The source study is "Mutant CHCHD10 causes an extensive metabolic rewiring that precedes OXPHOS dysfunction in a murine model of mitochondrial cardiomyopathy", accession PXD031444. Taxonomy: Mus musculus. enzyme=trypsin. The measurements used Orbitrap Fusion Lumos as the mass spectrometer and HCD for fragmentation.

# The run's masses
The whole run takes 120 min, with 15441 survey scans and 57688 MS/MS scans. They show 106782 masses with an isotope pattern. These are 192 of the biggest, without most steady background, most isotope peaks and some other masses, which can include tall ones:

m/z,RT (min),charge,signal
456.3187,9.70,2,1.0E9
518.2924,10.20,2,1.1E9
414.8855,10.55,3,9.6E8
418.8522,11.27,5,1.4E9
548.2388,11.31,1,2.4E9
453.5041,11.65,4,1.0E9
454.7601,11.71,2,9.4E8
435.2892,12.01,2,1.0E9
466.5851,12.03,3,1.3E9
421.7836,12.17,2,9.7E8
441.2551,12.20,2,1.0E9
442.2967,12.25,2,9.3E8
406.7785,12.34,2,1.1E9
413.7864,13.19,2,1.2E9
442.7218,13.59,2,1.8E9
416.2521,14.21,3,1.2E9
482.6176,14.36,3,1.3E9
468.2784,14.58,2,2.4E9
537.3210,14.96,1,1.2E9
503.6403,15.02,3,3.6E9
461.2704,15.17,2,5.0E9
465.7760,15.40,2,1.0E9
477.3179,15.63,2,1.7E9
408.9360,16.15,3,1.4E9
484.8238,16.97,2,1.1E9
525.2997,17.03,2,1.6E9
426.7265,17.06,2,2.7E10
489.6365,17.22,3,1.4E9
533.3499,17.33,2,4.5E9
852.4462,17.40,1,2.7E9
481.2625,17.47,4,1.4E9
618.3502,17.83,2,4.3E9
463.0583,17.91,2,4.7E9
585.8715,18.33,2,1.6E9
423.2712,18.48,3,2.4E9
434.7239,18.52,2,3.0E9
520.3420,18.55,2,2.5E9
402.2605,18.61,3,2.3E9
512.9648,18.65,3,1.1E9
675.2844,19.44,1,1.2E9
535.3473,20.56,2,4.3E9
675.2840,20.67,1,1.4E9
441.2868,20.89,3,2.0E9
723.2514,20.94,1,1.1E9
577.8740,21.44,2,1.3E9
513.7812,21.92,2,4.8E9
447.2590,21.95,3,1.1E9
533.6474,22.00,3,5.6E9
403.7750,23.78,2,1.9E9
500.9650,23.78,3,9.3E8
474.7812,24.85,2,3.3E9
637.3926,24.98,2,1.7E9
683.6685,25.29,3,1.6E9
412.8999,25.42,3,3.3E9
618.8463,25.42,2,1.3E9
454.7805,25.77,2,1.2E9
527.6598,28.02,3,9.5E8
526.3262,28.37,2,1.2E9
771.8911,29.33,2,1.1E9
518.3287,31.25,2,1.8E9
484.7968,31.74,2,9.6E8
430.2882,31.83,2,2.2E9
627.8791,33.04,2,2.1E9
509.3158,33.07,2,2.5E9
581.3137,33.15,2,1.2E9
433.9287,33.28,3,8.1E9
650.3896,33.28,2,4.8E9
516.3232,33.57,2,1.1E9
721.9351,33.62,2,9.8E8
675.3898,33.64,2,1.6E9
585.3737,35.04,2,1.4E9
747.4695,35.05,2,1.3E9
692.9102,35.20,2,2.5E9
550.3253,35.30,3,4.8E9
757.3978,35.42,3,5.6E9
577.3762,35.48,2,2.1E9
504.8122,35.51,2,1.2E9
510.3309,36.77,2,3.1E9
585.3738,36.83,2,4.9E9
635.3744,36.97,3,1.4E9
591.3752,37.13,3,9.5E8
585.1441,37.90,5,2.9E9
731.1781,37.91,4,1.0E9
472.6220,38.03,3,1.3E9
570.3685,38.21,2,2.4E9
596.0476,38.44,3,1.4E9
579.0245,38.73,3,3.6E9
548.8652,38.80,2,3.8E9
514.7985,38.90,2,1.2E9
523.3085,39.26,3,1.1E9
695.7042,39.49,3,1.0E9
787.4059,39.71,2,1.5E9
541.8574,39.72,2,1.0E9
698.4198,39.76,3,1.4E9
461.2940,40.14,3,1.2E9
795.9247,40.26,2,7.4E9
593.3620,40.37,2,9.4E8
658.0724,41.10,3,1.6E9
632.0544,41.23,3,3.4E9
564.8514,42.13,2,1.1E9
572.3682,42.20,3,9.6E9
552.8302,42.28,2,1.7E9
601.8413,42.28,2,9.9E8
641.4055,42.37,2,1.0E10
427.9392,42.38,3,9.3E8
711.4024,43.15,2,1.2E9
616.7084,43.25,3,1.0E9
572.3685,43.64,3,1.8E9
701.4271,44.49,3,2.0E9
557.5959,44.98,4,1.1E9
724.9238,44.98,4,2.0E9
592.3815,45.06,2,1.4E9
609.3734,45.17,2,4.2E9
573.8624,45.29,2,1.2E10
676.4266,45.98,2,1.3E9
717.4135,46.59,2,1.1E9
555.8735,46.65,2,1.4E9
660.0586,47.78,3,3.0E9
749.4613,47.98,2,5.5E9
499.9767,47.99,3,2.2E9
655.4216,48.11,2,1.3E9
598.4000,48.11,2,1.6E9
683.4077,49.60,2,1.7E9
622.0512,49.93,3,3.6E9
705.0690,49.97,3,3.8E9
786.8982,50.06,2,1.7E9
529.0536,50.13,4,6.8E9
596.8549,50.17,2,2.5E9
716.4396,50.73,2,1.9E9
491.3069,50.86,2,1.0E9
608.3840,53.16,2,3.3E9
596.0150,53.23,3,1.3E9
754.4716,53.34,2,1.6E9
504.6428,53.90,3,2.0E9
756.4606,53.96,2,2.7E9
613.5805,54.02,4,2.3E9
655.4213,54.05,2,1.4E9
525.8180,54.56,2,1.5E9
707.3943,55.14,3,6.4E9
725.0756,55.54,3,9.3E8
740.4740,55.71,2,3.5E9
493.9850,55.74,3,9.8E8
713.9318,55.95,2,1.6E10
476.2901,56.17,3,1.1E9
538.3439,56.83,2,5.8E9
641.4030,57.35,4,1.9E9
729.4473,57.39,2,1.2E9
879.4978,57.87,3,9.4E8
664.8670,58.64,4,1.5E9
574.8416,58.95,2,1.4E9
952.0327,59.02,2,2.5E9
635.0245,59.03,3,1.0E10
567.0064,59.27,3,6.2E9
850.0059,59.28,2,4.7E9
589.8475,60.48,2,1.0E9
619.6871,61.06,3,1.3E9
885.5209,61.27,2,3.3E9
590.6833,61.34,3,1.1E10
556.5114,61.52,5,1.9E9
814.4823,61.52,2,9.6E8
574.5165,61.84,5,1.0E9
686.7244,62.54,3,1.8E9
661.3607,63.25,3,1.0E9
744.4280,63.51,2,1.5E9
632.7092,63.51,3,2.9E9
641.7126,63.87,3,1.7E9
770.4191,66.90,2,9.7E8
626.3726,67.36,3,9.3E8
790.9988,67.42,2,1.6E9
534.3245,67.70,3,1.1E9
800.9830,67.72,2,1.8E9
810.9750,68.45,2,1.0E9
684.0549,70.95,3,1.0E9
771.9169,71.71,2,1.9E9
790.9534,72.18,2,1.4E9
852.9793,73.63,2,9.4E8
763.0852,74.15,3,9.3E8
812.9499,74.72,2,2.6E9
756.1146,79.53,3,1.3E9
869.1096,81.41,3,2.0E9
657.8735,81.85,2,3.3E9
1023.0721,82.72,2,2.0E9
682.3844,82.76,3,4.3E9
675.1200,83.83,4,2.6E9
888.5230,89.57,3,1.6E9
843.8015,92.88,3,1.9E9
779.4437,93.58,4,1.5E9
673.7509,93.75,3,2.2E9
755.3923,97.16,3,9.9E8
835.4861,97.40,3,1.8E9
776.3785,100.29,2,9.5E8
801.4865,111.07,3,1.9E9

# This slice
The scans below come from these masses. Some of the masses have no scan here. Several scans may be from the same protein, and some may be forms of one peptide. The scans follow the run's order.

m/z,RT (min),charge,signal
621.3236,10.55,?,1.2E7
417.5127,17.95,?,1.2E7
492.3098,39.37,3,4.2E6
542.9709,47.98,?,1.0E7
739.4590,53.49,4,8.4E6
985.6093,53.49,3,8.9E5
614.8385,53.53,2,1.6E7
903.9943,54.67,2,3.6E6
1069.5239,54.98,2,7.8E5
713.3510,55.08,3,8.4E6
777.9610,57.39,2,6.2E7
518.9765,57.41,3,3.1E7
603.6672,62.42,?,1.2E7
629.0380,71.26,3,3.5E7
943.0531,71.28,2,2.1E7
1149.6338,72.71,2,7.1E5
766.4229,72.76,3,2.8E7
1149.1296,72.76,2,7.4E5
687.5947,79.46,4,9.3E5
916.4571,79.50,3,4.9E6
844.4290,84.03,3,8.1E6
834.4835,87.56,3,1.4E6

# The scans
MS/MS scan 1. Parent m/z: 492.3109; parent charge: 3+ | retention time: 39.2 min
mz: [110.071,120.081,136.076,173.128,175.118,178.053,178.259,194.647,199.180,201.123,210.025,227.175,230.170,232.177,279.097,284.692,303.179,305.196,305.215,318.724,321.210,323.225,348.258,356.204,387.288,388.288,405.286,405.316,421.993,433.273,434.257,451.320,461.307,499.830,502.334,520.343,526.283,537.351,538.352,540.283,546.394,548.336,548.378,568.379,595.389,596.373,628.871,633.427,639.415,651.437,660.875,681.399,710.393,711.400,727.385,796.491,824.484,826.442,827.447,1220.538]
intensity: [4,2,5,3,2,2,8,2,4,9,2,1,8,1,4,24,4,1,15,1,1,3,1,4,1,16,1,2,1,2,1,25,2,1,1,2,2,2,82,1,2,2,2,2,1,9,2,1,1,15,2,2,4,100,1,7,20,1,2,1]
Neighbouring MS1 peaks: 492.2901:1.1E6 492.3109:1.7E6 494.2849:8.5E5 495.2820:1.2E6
Assigned peaks:
mz,ion
451.320,y1
538.352,y2
651.437,y3
596.373,b2
711.400,b3
356.204,b3 2+
824.484,b4
520.343,y2-H2O
633.427,y3-H2O
405.316,a1
568.379,a2
796.491,a4
173.128,internal-IS-CO
199.180,internal-II-CO
201.123,internal-IS
227.175,internal-II
279.097,internal-YD
136.076,immonium Y
305.215,tag ion
Candidate: K[+304.2071]YDIISK[+304.2071], likely, 75% or [+304.2071]-KYDIISK[+304.2071], unlikely, 5% or none of these, unlikely, 20%
From: Titin (Ttn, A2ASS6), if the peptide is right

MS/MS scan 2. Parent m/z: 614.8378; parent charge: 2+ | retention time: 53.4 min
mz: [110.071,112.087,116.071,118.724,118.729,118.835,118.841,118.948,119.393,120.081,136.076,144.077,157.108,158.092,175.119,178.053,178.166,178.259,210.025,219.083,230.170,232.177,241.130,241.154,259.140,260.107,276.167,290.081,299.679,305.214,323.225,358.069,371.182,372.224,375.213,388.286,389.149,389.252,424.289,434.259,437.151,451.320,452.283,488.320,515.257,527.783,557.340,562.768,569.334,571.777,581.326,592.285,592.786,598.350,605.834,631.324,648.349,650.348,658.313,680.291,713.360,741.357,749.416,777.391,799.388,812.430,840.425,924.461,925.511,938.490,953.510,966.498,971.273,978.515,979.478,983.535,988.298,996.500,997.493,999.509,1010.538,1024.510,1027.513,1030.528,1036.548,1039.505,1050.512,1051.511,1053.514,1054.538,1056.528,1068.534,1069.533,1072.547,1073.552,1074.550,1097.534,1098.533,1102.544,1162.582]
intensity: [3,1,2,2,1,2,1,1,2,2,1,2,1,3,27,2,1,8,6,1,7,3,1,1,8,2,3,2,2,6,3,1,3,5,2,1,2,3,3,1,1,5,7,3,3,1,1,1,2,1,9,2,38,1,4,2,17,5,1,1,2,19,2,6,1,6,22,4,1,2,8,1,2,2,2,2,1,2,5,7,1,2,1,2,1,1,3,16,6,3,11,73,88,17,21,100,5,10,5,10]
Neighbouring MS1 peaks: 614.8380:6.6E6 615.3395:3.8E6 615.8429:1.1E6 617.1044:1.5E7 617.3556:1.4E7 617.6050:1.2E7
Assigned peaks:
mz,ion
175.119,y1
276.167,y2
389.252,y3
488.320,y4
648.349,y5
777.391,y6
452.283,b1
581.326,b2
741.357,b3
840.425,b4
953.510,b5
157.108,y1-H2O
158.092,y1-NH3
259.140,y2-NH3
372.224,y3-NH3
631.324,y5-NH3
1036.548,b6-H2O
424.289,a1
713.360,a3
812.430,a4
925.511,a5
605.834,precursor-H2O 2+
389.149,internal-EC[+57.0215]V
112.087,immonium R-NH3
120.081,immonium F
305.214,tag ion
Candidate: [+304.2071]-FEC[+57.0215]VLTR, confident, 99%
From: Titin (Ttn, A2ASS6)

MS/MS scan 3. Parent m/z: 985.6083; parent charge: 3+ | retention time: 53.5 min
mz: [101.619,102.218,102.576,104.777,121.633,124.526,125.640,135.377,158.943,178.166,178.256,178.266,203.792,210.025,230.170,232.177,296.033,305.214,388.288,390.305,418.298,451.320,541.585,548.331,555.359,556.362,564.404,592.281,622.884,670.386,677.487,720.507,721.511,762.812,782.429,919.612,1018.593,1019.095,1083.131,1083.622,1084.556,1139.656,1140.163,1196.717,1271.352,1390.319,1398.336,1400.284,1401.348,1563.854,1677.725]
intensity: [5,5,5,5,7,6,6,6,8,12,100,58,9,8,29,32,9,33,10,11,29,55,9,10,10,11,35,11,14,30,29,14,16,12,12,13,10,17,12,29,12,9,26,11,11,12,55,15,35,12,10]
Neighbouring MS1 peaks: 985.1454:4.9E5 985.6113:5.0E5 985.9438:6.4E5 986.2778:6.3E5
Assigned peaks:
mz,ion
451.320,y1
564.404,y2
677.487,y3
919.612,y5
418.298,b1
555.359,b2
670.386,b3
1018.593,b10 2+
1083.131,b11 2+
1139.656,b12 2+
390.305,a1
305.214,tag ion
1019.095,b10 2+ isotope
Candidate: [+304.2071]-LHDK[+304.2071]TGVEK[+304.2071]DEIILK[+304.2071], confident, 99%
From: Titin (Ttn, A2ASS6)

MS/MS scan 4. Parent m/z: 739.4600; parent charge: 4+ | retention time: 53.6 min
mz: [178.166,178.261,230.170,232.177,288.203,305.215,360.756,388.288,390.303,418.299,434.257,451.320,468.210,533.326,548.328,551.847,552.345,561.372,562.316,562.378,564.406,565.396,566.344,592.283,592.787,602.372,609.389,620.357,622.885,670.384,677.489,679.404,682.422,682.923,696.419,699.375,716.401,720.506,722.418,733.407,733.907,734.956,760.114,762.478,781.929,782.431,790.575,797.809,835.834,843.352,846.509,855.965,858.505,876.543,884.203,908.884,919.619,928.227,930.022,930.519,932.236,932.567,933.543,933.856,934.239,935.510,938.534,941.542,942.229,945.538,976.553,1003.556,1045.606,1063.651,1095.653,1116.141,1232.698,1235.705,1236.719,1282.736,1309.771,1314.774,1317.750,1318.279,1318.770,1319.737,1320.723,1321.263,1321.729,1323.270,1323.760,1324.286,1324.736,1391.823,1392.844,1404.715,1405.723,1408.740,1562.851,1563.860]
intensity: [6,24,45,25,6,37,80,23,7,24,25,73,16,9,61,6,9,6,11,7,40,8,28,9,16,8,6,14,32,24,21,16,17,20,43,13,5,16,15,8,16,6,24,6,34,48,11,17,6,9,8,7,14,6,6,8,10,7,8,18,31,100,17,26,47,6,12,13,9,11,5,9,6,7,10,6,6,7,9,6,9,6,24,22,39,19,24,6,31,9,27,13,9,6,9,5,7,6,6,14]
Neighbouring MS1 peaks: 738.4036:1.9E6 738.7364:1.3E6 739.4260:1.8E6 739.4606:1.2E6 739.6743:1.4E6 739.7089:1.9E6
The same neutral mass as scan 3, at another charge and at about the same time. Recurring here: scan 3's b1, b3, y1, y2, y3 and y5.
Assigned peaks:
mz,ion
451.320,y1
564.406,y2
677.489,y3
790.575,y4
919.619,y5
876.543,y10 2+
762.478,y12 3+
846.509,y14 3+
418.299,b1
670.384,b3
551.847,b4 2+
602.372,b5 2+
679.404,b10 3+
722.418,b11 3+
760.114,b12 3+
797.809,b13 3+
390.303,a1
734.956,precursor-H2O 4+
305.215,tag ion
Candidate: [+304.2071]-LHDK[+304.2071]TGVEK[+304.2071]DEIILK[+304.2071], confident, 99%
From: Titin (Ttn, A2ASS6)
Another precursor seems to contribute: [+304.2071]-EQHK[+304.2071]LFPPSADYPDLRK[+304.2071] (4+, m/z 739.17): b2 562.316, b3 699.375, y3 720.506, y6 1095.653, b6 1391.823, y11 1562.851

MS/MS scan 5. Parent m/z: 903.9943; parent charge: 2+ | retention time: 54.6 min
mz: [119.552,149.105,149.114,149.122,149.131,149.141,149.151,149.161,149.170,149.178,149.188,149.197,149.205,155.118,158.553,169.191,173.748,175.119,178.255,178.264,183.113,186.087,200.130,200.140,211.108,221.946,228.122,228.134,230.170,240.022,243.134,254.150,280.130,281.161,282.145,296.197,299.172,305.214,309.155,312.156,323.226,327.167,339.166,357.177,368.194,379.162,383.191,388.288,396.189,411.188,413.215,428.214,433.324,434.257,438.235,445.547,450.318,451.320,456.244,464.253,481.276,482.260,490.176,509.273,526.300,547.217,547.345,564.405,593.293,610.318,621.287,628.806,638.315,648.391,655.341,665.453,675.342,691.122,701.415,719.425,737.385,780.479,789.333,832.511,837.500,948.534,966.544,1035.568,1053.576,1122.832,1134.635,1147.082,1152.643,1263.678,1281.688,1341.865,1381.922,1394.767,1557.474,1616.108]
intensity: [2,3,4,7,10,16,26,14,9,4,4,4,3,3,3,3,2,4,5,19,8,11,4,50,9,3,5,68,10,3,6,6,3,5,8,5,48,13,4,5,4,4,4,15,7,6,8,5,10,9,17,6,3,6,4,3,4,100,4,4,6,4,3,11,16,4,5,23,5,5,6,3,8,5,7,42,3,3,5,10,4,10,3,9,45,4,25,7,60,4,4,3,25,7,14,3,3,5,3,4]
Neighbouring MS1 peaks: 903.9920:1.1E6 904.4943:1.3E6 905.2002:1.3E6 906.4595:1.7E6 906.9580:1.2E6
Assigned peaks:
mz,ion
451.320,y1
564.405,y2
665.453,y3
780.479,y4
837.500,y5
966.544,y6
1053.576,y7
1152.643,y8
1281.688,y9
1394.767,y10
228.134,b2
299.172,b3
413.215,b4
526.300,b5
655.341,b6
948.534,y6-H2O
1035.568,y7-H2O
1134.635,y8-H2O
1263.678,y9-H2O
211.108,b2-NH3
281.161,b3-H2O
282.145,b3-NH3
396.189,b4-NH3
509.273,b5-NH3
638.315,b6-NH3
737.385,b7-NH3
200.140,a2
186.087,internal-AN
243.134,internal-LE
339.166,internal-NLE-H2O
357.177,internal-NLE
428.214,internal-ANLE
456.244,internal-NLEV
305.214,tag ion
Candidate: NLANLEVSEGDTIK[+304.2071], confident, 99%
From: Titin (Ttn, A2ASS6)

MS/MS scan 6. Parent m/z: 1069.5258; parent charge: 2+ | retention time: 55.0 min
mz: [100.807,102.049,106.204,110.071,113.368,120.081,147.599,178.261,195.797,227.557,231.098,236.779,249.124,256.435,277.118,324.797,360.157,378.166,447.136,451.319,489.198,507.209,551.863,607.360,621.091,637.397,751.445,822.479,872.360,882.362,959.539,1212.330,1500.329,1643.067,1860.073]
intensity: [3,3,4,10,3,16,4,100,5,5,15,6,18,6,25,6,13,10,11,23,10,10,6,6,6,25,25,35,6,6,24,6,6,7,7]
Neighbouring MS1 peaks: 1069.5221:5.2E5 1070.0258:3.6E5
Assigned peaks:
mz,ion
451.319,y1
637.397,y2
751.445,y3
822.479,y4
959.539,y5
277.118,b2
378.166,b3
507.209,b4
360.157,b3-H2O
489.198,b4-H2O
249.124,a2
231.098,internal-ET
447.136,internal-SEDD
110.071,immonium H
120.081,immonium F
Candidate: FETEISEDDIHANWK[+304.2071], confident, 99%
From: Titin (Ttn, A2ASS6)

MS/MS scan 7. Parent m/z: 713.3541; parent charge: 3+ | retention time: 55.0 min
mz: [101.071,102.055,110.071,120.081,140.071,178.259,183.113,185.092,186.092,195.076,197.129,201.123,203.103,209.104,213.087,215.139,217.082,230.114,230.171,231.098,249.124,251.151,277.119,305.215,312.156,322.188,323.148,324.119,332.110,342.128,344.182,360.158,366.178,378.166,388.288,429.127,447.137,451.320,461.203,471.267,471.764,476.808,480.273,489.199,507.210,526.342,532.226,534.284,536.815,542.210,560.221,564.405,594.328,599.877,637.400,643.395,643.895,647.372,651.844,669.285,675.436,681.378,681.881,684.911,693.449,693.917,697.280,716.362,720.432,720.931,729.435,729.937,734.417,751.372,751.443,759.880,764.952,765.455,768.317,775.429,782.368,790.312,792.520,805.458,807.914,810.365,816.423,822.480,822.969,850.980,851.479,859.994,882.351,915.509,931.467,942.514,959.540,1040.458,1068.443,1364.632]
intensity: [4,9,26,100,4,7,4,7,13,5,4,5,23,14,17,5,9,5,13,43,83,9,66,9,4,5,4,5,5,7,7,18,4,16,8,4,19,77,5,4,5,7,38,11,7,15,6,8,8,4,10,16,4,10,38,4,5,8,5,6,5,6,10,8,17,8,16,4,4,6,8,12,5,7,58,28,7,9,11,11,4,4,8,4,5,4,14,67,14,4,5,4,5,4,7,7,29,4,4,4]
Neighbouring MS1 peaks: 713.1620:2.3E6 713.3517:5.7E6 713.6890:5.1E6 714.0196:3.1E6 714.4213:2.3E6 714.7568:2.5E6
The same neutral mass as scan 6, in a different charge state and at about the same time. Recurring here: scan 6's b2, b3, b4, y1, y2, y3, y4 and y5.
Assigned peaks:
mz,ion
451.320,y1
637.400,y2
751.443,y3
822.480,y4
959.540,y5
480.273,y5 2+
536.815,y6 2+
594.328,y7 2+
651.844,y8 2+
716.362,y9 2+
759.880,y10 2+
816.423,y11 2+
931.467,y13 2+
277.119,b2
378.166,b3
507.210,b4
734.417,y3-NH3
805.458,y4-NH3
942.514,y5-NH3
471.764,y5-NH3 2+
751.372,y10-NH3 2+
807.914,y11-NH3 2+
360.158,b3-H2O
489.199,b4-H2O
249.124,a2
183.113,internal-IS-H2O
201.123,internal-IS
203.103,internal-ET-CO
209.104,internal-HA
213.087,internal-ET-H2O
217.082,internal-SE
231.098,internal-ET
251.151,internal-IH
322.188,internal-IHA
323.148,internal-HAN
332.110,internal-SED
344.182,internal-TEI
366.178,internal-DIH
447.137,internal-SEDD
102.055,immonium E
110.071,immonium H
120.081,immonium F
305.215,tag ion
Candidate: FETEISEDDIHANWK[+304.2071], confident, 99%
From: Titin (Ttn, A2ASS6)

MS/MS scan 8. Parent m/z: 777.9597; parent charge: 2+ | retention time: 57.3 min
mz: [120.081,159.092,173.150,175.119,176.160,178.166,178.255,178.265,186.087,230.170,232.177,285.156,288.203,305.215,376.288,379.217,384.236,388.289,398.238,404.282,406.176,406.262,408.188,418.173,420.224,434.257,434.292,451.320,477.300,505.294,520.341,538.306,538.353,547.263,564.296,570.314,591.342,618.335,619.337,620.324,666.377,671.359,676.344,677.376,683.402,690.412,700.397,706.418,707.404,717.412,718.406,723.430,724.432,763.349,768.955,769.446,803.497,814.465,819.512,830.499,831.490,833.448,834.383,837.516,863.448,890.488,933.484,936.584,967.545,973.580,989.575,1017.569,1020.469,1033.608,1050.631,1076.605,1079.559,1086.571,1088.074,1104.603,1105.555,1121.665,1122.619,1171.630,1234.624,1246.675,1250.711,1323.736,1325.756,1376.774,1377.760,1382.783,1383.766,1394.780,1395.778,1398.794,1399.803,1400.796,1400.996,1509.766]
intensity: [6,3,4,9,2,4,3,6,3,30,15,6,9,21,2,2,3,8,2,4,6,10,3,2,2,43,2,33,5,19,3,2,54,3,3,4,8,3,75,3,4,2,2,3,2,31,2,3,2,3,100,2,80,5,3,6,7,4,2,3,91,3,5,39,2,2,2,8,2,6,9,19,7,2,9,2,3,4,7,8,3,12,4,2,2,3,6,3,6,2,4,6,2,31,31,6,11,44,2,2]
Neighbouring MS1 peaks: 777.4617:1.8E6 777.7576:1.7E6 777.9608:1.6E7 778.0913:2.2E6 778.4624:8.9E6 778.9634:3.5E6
Assigned peaks:
mz,ion
451.320,y1
538.353,y2
724.432,y3
837.516,y4
936.584,y5
1050.631,y6
1121.665,y7
434.257,b1
505.294,b2
619.337,b3
718.406,b4
831.490,b5
1017.569,b6
1104.603,b7
434.292,y1-NH3
520.341,y2-H2O
706.418,y3-H2O
707.404,y3-NH3
819.512,y4-H2O
1033.608,y6-NH3
700.397,b4-H2O
814.465,b5-NH3
406.262,a1
477.300,a2
591.342,a3
690.412,a4
803.497,a5
989.575,a6
1076.605,a7
768.955,precursor-H2O 2+
769.446,precursor-NH3 2+
186.087,internal-AN
285.156,internal-ANV
398.238,internal-ANVI
159.092,immonium W
305.215,tag ion
Candidate: [+304.2071]-EANVIWSK[+304.2071], confident, 99%
From: Titin (Ttn, A2ASS6)

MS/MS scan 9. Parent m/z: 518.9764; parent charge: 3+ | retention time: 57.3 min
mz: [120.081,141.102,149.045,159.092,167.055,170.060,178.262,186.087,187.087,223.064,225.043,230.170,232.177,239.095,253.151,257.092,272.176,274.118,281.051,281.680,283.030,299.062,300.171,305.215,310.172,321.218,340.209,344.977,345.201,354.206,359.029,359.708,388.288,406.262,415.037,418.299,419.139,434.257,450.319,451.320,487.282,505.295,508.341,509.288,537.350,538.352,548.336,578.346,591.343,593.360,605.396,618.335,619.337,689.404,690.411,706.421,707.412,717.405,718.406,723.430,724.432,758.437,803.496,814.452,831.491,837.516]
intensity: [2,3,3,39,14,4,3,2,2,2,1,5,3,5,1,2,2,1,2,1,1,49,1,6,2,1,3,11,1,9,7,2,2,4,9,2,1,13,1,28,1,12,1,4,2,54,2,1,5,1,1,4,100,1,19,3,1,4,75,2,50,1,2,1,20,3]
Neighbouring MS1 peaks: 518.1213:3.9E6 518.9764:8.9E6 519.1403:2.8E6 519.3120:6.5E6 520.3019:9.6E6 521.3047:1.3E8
The same neutral mass as scan 8, in a different charge state and at about the same time. The peaks in common include scan 8's b2, b3, b4, b5, y1, y2, y3 and y4.
Assigned peaks:
mz,ion
451.320,y1
538.352,y2
724.432,y3
837.516,y4
434.257,b1
505.295,b2
619.337,b3
718.406,b4
831.491,b5
706.421,y3-H2O
707.412,y3-NH3
354.206,y3-NH3 2+
487.282,b2-H2O
406.262,a1
591.343,a3
690.411,a4
803.496,a5
186.087,internal-AN
272.176,internal-IW-CO
274.118,internal-WS
300.171,internal-IW
159.092,immonium W
305.215,tag ion
Candidate: [+304.2071]-EANVIWSK[+304.2071], confident, 99%
From: Titin (Ttn, A2ASS6)

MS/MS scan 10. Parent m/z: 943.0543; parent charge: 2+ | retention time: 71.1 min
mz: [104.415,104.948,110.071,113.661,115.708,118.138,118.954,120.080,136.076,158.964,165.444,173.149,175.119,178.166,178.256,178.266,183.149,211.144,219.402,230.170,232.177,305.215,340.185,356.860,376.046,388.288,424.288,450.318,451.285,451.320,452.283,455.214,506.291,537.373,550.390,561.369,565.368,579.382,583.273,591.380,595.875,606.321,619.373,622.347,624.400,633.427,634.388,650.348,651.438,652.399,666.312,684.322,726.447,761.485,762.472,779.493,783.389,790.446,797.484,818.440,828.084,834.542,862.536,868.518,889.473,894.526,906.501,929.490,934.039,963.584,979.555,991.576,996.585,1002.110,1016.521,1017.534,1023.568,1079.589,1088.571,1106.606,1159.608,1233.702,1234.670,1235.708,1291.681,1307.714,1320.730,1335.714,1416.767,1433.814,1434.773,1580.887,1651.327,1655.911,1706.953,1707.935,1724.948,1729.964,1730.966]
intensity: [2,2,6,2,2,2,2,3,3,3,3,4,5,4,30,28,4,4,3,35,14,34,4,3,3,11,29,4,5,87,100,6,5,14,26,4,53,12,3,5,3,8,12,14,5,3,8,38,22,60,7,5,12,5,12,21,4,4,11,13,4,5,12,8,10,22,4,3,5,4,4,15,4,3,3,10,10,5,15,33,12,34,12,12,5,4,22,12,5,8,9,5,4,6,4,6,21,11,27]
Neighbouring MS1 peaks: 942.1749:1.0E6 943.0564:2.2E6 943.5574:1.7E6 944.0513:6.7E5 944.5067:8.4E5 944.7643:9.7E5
Assigned peaks:
mz,ion
451.320,y1
550.390,y2
651.438,y3
779.493,y4
894.526,y5
1023.568,y6
1233.702,y8
1320.730,y9
1433.814,y10
452.283,b1
565.368,b2
652.399,b3
862.536,b5
991.576,b6
1106.606,b7
1234.670,b8
1335.714,b9
1434.773,b10
633.427,y3-H2O
761.485,y4-H2O
762.472,y4-NH3
634.388,b3-H2O
1416.767,b10-H2O
424.288,a1
537.373,a2
624.400,a3
834.542,a5
963.584,a6
1307.714,a9
934.039,precursor-H2O 2+
183.149,internal-PL-CO
211.144,internal-PL
340.185,internal-PLE
455.214,internal-PLED
583.273,internal-PLEDQ
684.322,internal-PLEDQT
120.080,immonium F
305.215,tag ion
Candidate: [+304.2071]-FISPLEDQTVK[+304.2071], confident, 99%
From: Titin (Ttn, A2ASS6)

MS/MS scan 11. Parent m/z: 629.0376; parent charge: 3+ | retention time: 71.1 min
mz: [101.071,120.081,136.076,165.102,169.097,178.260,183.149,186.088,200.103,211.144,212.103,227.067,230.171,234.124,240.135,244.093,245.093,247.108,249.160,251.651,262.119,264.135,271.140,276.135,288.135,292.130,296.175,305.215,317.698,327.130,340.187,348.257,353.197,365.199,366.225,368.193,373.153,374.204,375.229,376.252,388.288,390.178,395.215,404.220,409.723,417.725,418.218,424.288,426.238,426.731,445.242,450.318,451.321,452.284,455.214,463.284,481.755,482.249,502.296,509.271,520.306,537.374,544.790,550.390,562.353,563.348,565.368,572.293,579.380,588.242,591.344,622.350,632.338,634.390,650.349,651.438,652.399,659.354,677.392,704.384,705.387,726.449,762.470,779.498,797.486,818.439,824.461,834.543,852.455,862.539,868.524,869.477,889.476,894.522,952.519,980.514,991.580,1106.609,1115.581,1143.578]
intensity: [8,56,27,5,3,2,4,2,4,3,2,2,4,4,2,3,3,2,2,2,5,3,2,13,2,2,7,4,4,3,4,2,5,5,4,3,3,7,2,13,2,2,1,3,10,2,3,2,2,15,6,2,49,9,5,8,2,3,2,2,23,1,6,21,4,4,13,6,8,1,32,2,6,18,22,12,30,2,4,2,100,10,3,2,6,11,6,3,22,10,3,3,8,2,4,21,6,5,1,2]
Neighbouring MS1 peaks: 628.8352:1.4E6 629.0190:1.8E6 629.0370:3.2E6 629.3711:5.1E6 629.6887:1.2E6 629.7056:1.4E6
Same neutral mass as scan 10, in a different charge state and at about the same time. Shared peaks include that scan's b5, b6, b7, y1, y2, y3, y4 and y5.
Assigned peaks:
mz,ion
451.321,y1
550.390,y2
651.438,y3
779.498,y4
894.522,y5
452.284,b1
565.368,b2
652.399,b3
862.539,b5
991.580,b6
1106.609,b7
762.470,y4-NH3
634.390,b3-H2O
424.288,a1
537.374,a2
834.543,a5
340.187,internal-PLE
455.214,internal-PLED
101.071,immonium Q
120.081,immonium F
305.215,tag ion
Candidate: [+304.2071]-FISPLEDQTVK[+304.2071], confident, 99%
From: Titin (Ttn, A2ASS6)

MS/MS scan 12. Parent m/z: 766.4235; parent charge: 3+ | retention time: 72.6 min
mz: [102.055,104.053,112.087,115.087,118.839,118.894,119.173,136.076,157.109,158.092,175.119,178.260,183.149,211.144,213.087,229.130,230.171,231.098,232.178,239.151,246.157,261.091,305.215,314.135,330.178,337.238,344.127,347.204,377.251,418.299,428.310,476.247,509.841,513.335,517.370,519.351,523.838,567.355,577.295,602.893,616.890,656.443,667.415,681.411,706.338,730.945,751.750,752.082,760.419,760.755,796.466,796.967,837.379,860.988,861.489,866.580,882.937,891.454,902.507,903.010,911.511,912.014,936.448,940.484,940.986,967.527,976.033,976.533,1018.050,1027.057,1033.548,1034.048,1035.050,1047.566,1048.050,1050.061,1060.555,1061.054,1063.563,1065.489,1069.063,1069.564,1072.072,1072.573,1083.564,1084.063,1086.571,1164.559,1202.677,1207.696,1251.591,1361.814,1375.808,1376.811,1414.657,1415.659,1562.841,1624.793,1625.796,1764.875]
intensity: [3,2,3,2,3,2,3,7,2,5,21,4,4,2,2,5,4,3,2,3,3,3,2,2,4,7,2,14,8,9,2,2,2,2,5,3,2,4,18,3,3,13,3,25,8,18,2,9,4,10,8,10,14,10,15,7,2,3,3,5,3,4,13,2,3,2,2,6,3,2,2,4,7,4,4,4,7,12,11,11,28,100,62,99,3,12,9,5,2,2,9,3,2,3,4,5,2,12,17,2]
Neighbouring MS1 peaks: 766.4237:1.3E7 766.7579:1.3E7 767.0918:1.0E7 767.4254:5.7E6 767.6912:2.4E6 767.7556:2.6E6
Assigned peaks:
mz,ion
175.119,y1
246.157,y2
347.204,y3
476.247,y4
577.295,y5
706.338,y6
837.379,y7
936.448,y8
1065.489,y9
1164.559,y10
1251.591,y11
1414.657,y12
1624.793,y14
940.484,y16 2+
418.299,b1
517.370,b2
337.238,b3 2+
523.838,b6 2+
567.355,b7 2+
616.890,b8 2+
1361.814,b9
681.411,b9 2+
730.945,b10 2+
796.466,b11 2+
860.988,b12 2+
911.511,b13 2+
976.033,b14 2+
157.109,y1-H2O
158.092,y1-NH3
229.130,y2-NH3
330.178,y3-NH3
656.443,b3-NH3
377.251,b4-NH3 2+
866.580,b5-NH3
902.507,b13-H2O 2+
967.527,b14-NH3 2+
1018.050,b15-NH3 2+
760.419,precursor-H2O 3+
760.755,precursor-NH3 3+
102.055,immonium E
104.053,immonium M
112.087,immonium R-NH3
136.076,immonium Y
305.215,tag ion
796.967,b11 2+ isotope
861.489,b12 2+ isotope
903.010,b13-H2O 2+ isotope
912.014,b13 2+ isotope
940.986,y16 2+ isotope
1415.659,y12 isotope
1625.796,y14 isotope
Candidate: [+304.2071]-LVRPLYSVEVMETETAR, confident, 99%
From: Titin (Ttn, A2ASS6)

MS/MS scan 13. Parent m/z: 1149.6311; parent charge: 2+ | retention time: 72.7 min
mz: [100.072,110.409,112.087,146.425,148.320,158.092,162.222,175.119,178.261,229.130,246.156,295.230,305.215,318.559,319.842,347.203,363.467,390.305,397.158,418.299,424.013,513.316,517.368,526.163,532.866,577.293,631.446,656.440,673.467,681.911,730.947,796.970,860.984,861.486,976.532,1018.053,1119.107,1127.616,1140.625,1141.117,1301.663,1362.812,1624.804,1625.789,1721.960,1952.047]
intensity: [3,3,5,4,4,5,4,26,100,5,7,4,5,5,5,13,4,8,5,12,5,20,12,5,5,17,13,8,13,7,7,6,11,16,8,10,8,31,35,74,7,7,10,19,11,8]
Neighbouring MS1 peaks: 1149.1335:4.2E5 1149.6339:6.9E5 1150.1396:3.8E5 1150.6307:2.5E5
Assigned peaks:
mz,ion
175.119,y1
246.156,y2
347.203,y3
577.293,y5
1624.804,y14
418.299,b1
517.368,b2
673.467,b3
730.947,b10 2+
860.984,b12 2+
158.092,y1-NH3
229.130,y2-NH3
656.440,b3-NH3
1018.053,b15-NH3 2+
390.305,a1
1140.625,precursor-NH3 2+
112.087,immonium R-NH3
305.215,tag ion
861.486,b12 2+ isotope
1141.117,precursor-NH3 2+ isotope
Candidate: [+304.2071]-LVRPLYSVEVMETETAR selected as M+1, confident, 99%
From: Titin (Ttn, A2ASS6)

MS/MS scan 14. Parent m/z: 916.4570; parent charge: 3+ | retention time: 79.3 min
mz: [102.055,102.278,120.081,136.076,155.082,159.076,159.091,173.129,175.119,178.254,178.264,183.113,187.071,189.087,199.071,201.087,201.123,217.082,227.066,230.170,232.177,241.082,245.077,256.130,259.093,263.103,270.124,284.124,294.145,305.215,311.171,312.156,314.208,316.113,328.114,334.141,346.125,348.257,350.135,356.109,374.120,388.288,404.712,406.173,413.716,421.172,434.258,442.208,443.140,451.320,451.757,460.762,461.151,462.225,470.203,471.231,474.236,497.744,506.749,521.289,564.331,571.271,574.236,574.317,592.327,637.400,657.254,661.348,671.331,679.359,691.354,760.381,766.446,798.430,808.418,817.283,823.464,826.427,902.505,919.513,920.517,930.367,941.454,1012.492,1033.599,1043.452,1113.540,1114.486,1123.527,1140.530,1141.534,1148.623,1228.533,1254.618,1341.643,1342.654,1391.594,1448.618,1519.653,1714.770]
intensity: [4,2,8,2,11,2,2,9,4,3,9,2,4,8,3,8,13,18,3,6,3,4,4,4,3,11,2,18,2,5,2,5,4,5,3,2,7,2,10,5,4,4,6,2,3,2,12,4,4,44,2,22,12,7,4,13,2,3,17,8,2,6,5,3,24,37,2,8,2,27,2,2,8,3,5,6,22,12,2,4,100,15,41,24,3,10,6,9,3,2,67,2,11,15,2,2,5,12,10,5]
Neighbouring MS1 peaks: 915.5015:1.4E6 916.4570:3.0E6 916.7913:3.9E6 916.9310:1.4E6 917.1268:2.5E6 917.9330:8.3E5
Assigned peaks:
mz,ion
451.320,y1
637.400,y2
766.446,y3
823.464,y4
920.517,y5
460.762,y5 2+
1033.599,y6
1148.623,y7
434.258,b1
521.289,b2
592.327,b3
679.359,b4
826.427,b5
941.454,b6
1012.492,b7
1141.534,b8
1254.618,b9
1341.643,b10
1714.770,b13
902.505,y5-H2O
451.757,y5-H2O 2+
574.317,b3-H2O
661.348,b4-H2O
808.418,b5-H2O
1123.527,b8-H2O
564.331,a3
798.430,a5
1113.540,a8
155.082,internal-PG
159.076,internal-SA
173.129,internal-IS-CO
183.113,internal-IS-H2O
187.071,internal-DA
189.087,internal-SE-CO
199.071,internal-SE-H2O
201.087,internal-AE
201.123,internal-IS
217.082,internal-SE
227.066,internal-ED-H2O
241.082,internal-EE-H2O
245.077,internal-ED
259.093,internal-EE
263.103,internal-FD
284.124,internal-PGE
316.113,internal-DAE
328.114,internal-SEE-H2O
334.141,internal-FDA
346.125,internal-SEE
350.135,internal-SFD
356.109,internal-EED-H2O
374.120,internal-EED
421.172,internal-ASFD
461.151,internal-SEED
470.203,internal-PGEW
102.055,immonium E
120.081,immonium F
159.091,immonium W
305.215,tag ion
1342.654,b10 isotope
Candidate: [+304.2071]-ESASFDAEISEEDIPGEWK[+304.2071], confident, 99%
From: Titin (Ttn, A2ASS6)

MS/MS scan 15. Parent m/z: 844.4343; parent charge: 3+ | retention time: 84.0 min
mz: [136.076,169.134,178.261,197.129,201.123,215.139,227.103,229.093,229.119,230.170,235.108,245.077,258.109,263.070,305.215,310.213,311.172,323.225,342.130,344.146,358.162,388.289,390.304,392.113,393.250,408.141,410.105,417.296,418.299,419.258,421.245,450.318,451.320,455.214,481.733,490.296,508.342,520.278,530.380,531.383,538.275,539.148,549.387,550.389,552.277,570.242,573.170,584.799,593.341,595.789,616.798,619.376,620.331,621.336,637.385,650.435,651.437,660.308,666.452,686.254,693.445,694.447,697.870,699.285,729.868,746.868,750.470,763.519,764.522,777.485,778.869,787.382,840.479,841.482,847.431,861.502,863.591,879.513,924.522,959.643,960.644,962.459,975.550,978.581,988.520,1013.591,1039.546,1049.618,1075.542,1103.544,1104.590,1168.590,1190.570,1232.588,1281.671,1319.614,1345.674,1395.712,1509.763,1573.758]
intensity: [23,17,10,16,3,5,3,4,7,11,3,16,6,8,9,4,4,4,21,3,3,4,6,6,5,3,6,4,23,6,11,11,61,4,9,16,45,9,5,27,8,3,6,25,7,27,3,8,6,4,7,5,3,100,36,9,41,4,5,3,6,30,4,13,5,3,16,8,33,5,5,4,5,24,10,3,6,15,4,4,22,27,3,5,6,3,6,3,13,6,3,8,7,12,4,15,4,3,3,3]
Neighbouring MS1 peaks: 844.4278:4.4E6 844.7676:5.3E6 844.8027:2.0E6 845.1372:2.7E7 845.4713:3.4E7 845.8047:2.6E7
Assigned peaks:
mz,ion
451.320,y1
508.342,y2
637.385,y3
750.470,y4
879.513,y5
978.581,y6
1049.618,y7
419.258,b1
490.296,b2
621.336,b3
847.431,b5
962.459,b6
1075.542,b7
1190.570,b8
1319.614,b9
619.376,y3-H2O
861.502,y5-H2O
593.341,a3
342.130,internal-PED
344.146,internal-DID
358.162,internal-EDI
408.141,internal-DEY
455.214,internal-PEDI
570.242,internal-PEDID
699.285,internal-PEDIDE
136.076,immonium Y
305.215,tag ion
Candidate: [+304.2071]-NAMPEDIDEYAVEIEGK[+304.2071], confident, 99%
From: Titin (Ttn, A2ASS6)
Another precursor seems to contribute: [+304.2071]-ILYM[+15.9949]M[+15.9949]DEINNPVLTVK[+304.2071] (3+, m/z 845.14): b2 531.383, y2 550.389, y3 651.437, b3 694.447, y4 764.522, b4 841.482, y5 863.591, y6 960.644, b5 988.520, b6 1103.544, b7 1232.588, b8 1345.674, b10 1573.758

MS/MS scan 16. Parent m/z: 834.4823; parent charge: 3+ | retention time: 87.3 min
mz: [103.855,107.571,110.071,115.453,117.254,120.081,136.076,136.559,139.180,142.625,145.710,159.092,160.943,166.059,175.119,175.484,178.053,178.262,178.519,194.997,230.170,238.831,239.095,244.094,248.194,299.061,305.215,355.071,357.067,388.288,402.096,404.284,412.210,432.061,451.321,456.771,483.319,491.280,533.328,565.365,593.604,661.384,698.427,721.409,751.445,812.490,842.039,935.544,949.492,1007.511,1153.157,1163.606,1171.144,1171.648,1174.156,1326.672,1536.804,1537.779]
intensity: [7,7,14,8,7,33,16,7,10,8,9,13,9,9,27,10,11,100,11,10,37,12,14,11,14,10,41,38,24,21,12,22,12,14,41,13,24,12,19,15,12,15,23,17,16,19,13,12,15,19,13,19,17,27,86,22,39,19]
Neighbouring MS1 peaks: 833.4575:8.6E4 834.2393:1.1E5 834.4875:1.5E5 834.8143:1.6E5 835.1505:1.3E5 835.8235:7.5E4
Assigned peaks:
mz,ion
175.119,y1
1007.511,y9
1163.606,y11
1326.672,y12
1536.804,y14
404.284,b1
533.328,b2
483.319,b3 2+
698.427,b7 2+
812.490,b9 2+
935.544,b11 2+
120.081,immonium F
136.076,immonium Y
305.215,tag ion
Candidate: [+304.2071]-VEK[+304.2071]PLYGVEVFVGETAR, confident, 99%
From: Titin (Ttn, A2ASS6)

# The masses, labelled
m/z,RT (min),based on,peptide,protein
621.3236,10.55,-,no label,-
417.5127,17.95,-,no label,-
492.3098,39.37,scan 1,K[+304.2071]YDIISK[+304.2071] (uncertain),"Ttn, if the peptide is right"
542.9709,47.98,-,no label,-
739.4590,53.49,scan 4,[+304.2071]-LHDK[+304.2071]TGVEK[+304.2071]DEIILK[+304.2071],Ttn
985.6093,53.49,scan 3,[+304.2071]-LHDK[+304.2071]TGVEK[+304.2071]DEIILK[+304.2071],Ttn
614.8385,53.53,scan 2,[+304.2071]-FEC[+57.0215]VLTR,Ttn
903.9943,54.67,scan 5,NLANLEVSEGDTIK[+304.2071],Ttn
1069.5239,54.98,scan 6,FETEISEDDIHANWK[+304.2071],Ttn
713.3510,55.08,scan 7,FETEISEDDIHANWK[+304.2071],Ttn
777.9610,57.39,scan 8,[+304.2071]-EANVIWSK[+304.2071],Ttn
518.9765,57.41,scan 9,[+304.2071]-EANVIWSK[+304.2071],Ttn
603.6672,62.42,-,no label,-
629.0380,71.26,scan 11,[+304.2071]-FISPLEDQTVK[+304.2071],Ttn
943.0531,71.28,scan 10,[+304.2071]-FISPLEDQTVK[+304.2071],Ttn
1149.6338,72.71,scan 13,[+304.2071]-LVRPLYSVEVMETETAR selected as M+1,Ttn
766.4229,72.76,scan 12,[+304.2071]-LVRPLYSVEVMETETAR,Ttn
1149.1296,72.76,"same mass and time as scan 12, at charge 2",[+304.2071]-LVRPLYSVEVMETETAR,Ttn
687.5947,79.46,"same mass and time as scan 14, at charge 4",[+304.2071]-ESASFDAEISEEDIPGEWK[+304.2071],Ttn
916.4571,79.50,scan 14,[+304.2071]-ESASFDAEISEEDIPGEWK[+304.2071],Ttn
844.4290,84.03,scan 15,[+304.2071]-NAMPEDIDEYAVEIEGK[+304.2071],Ttn
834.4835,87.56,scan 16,[+304.2071]-VEK[+304.2071]PLYGVEVFVGETAR,Ttn

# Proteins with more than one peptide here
- Scans 2, 3, 4, 5, 6, 7, 8, 9, 10, 11, 12, 13, 14, 15 and 16: 10 peptides of Titin (Ttn, A2ASS6). These scans cover residues 13157-13173, 13201-13219, 13294-13308, 13365-13375, 13458-13472, 13542-13558, 13898-13929 and 14257-14270 of its 35213 residues. Scan 1 may belong here too.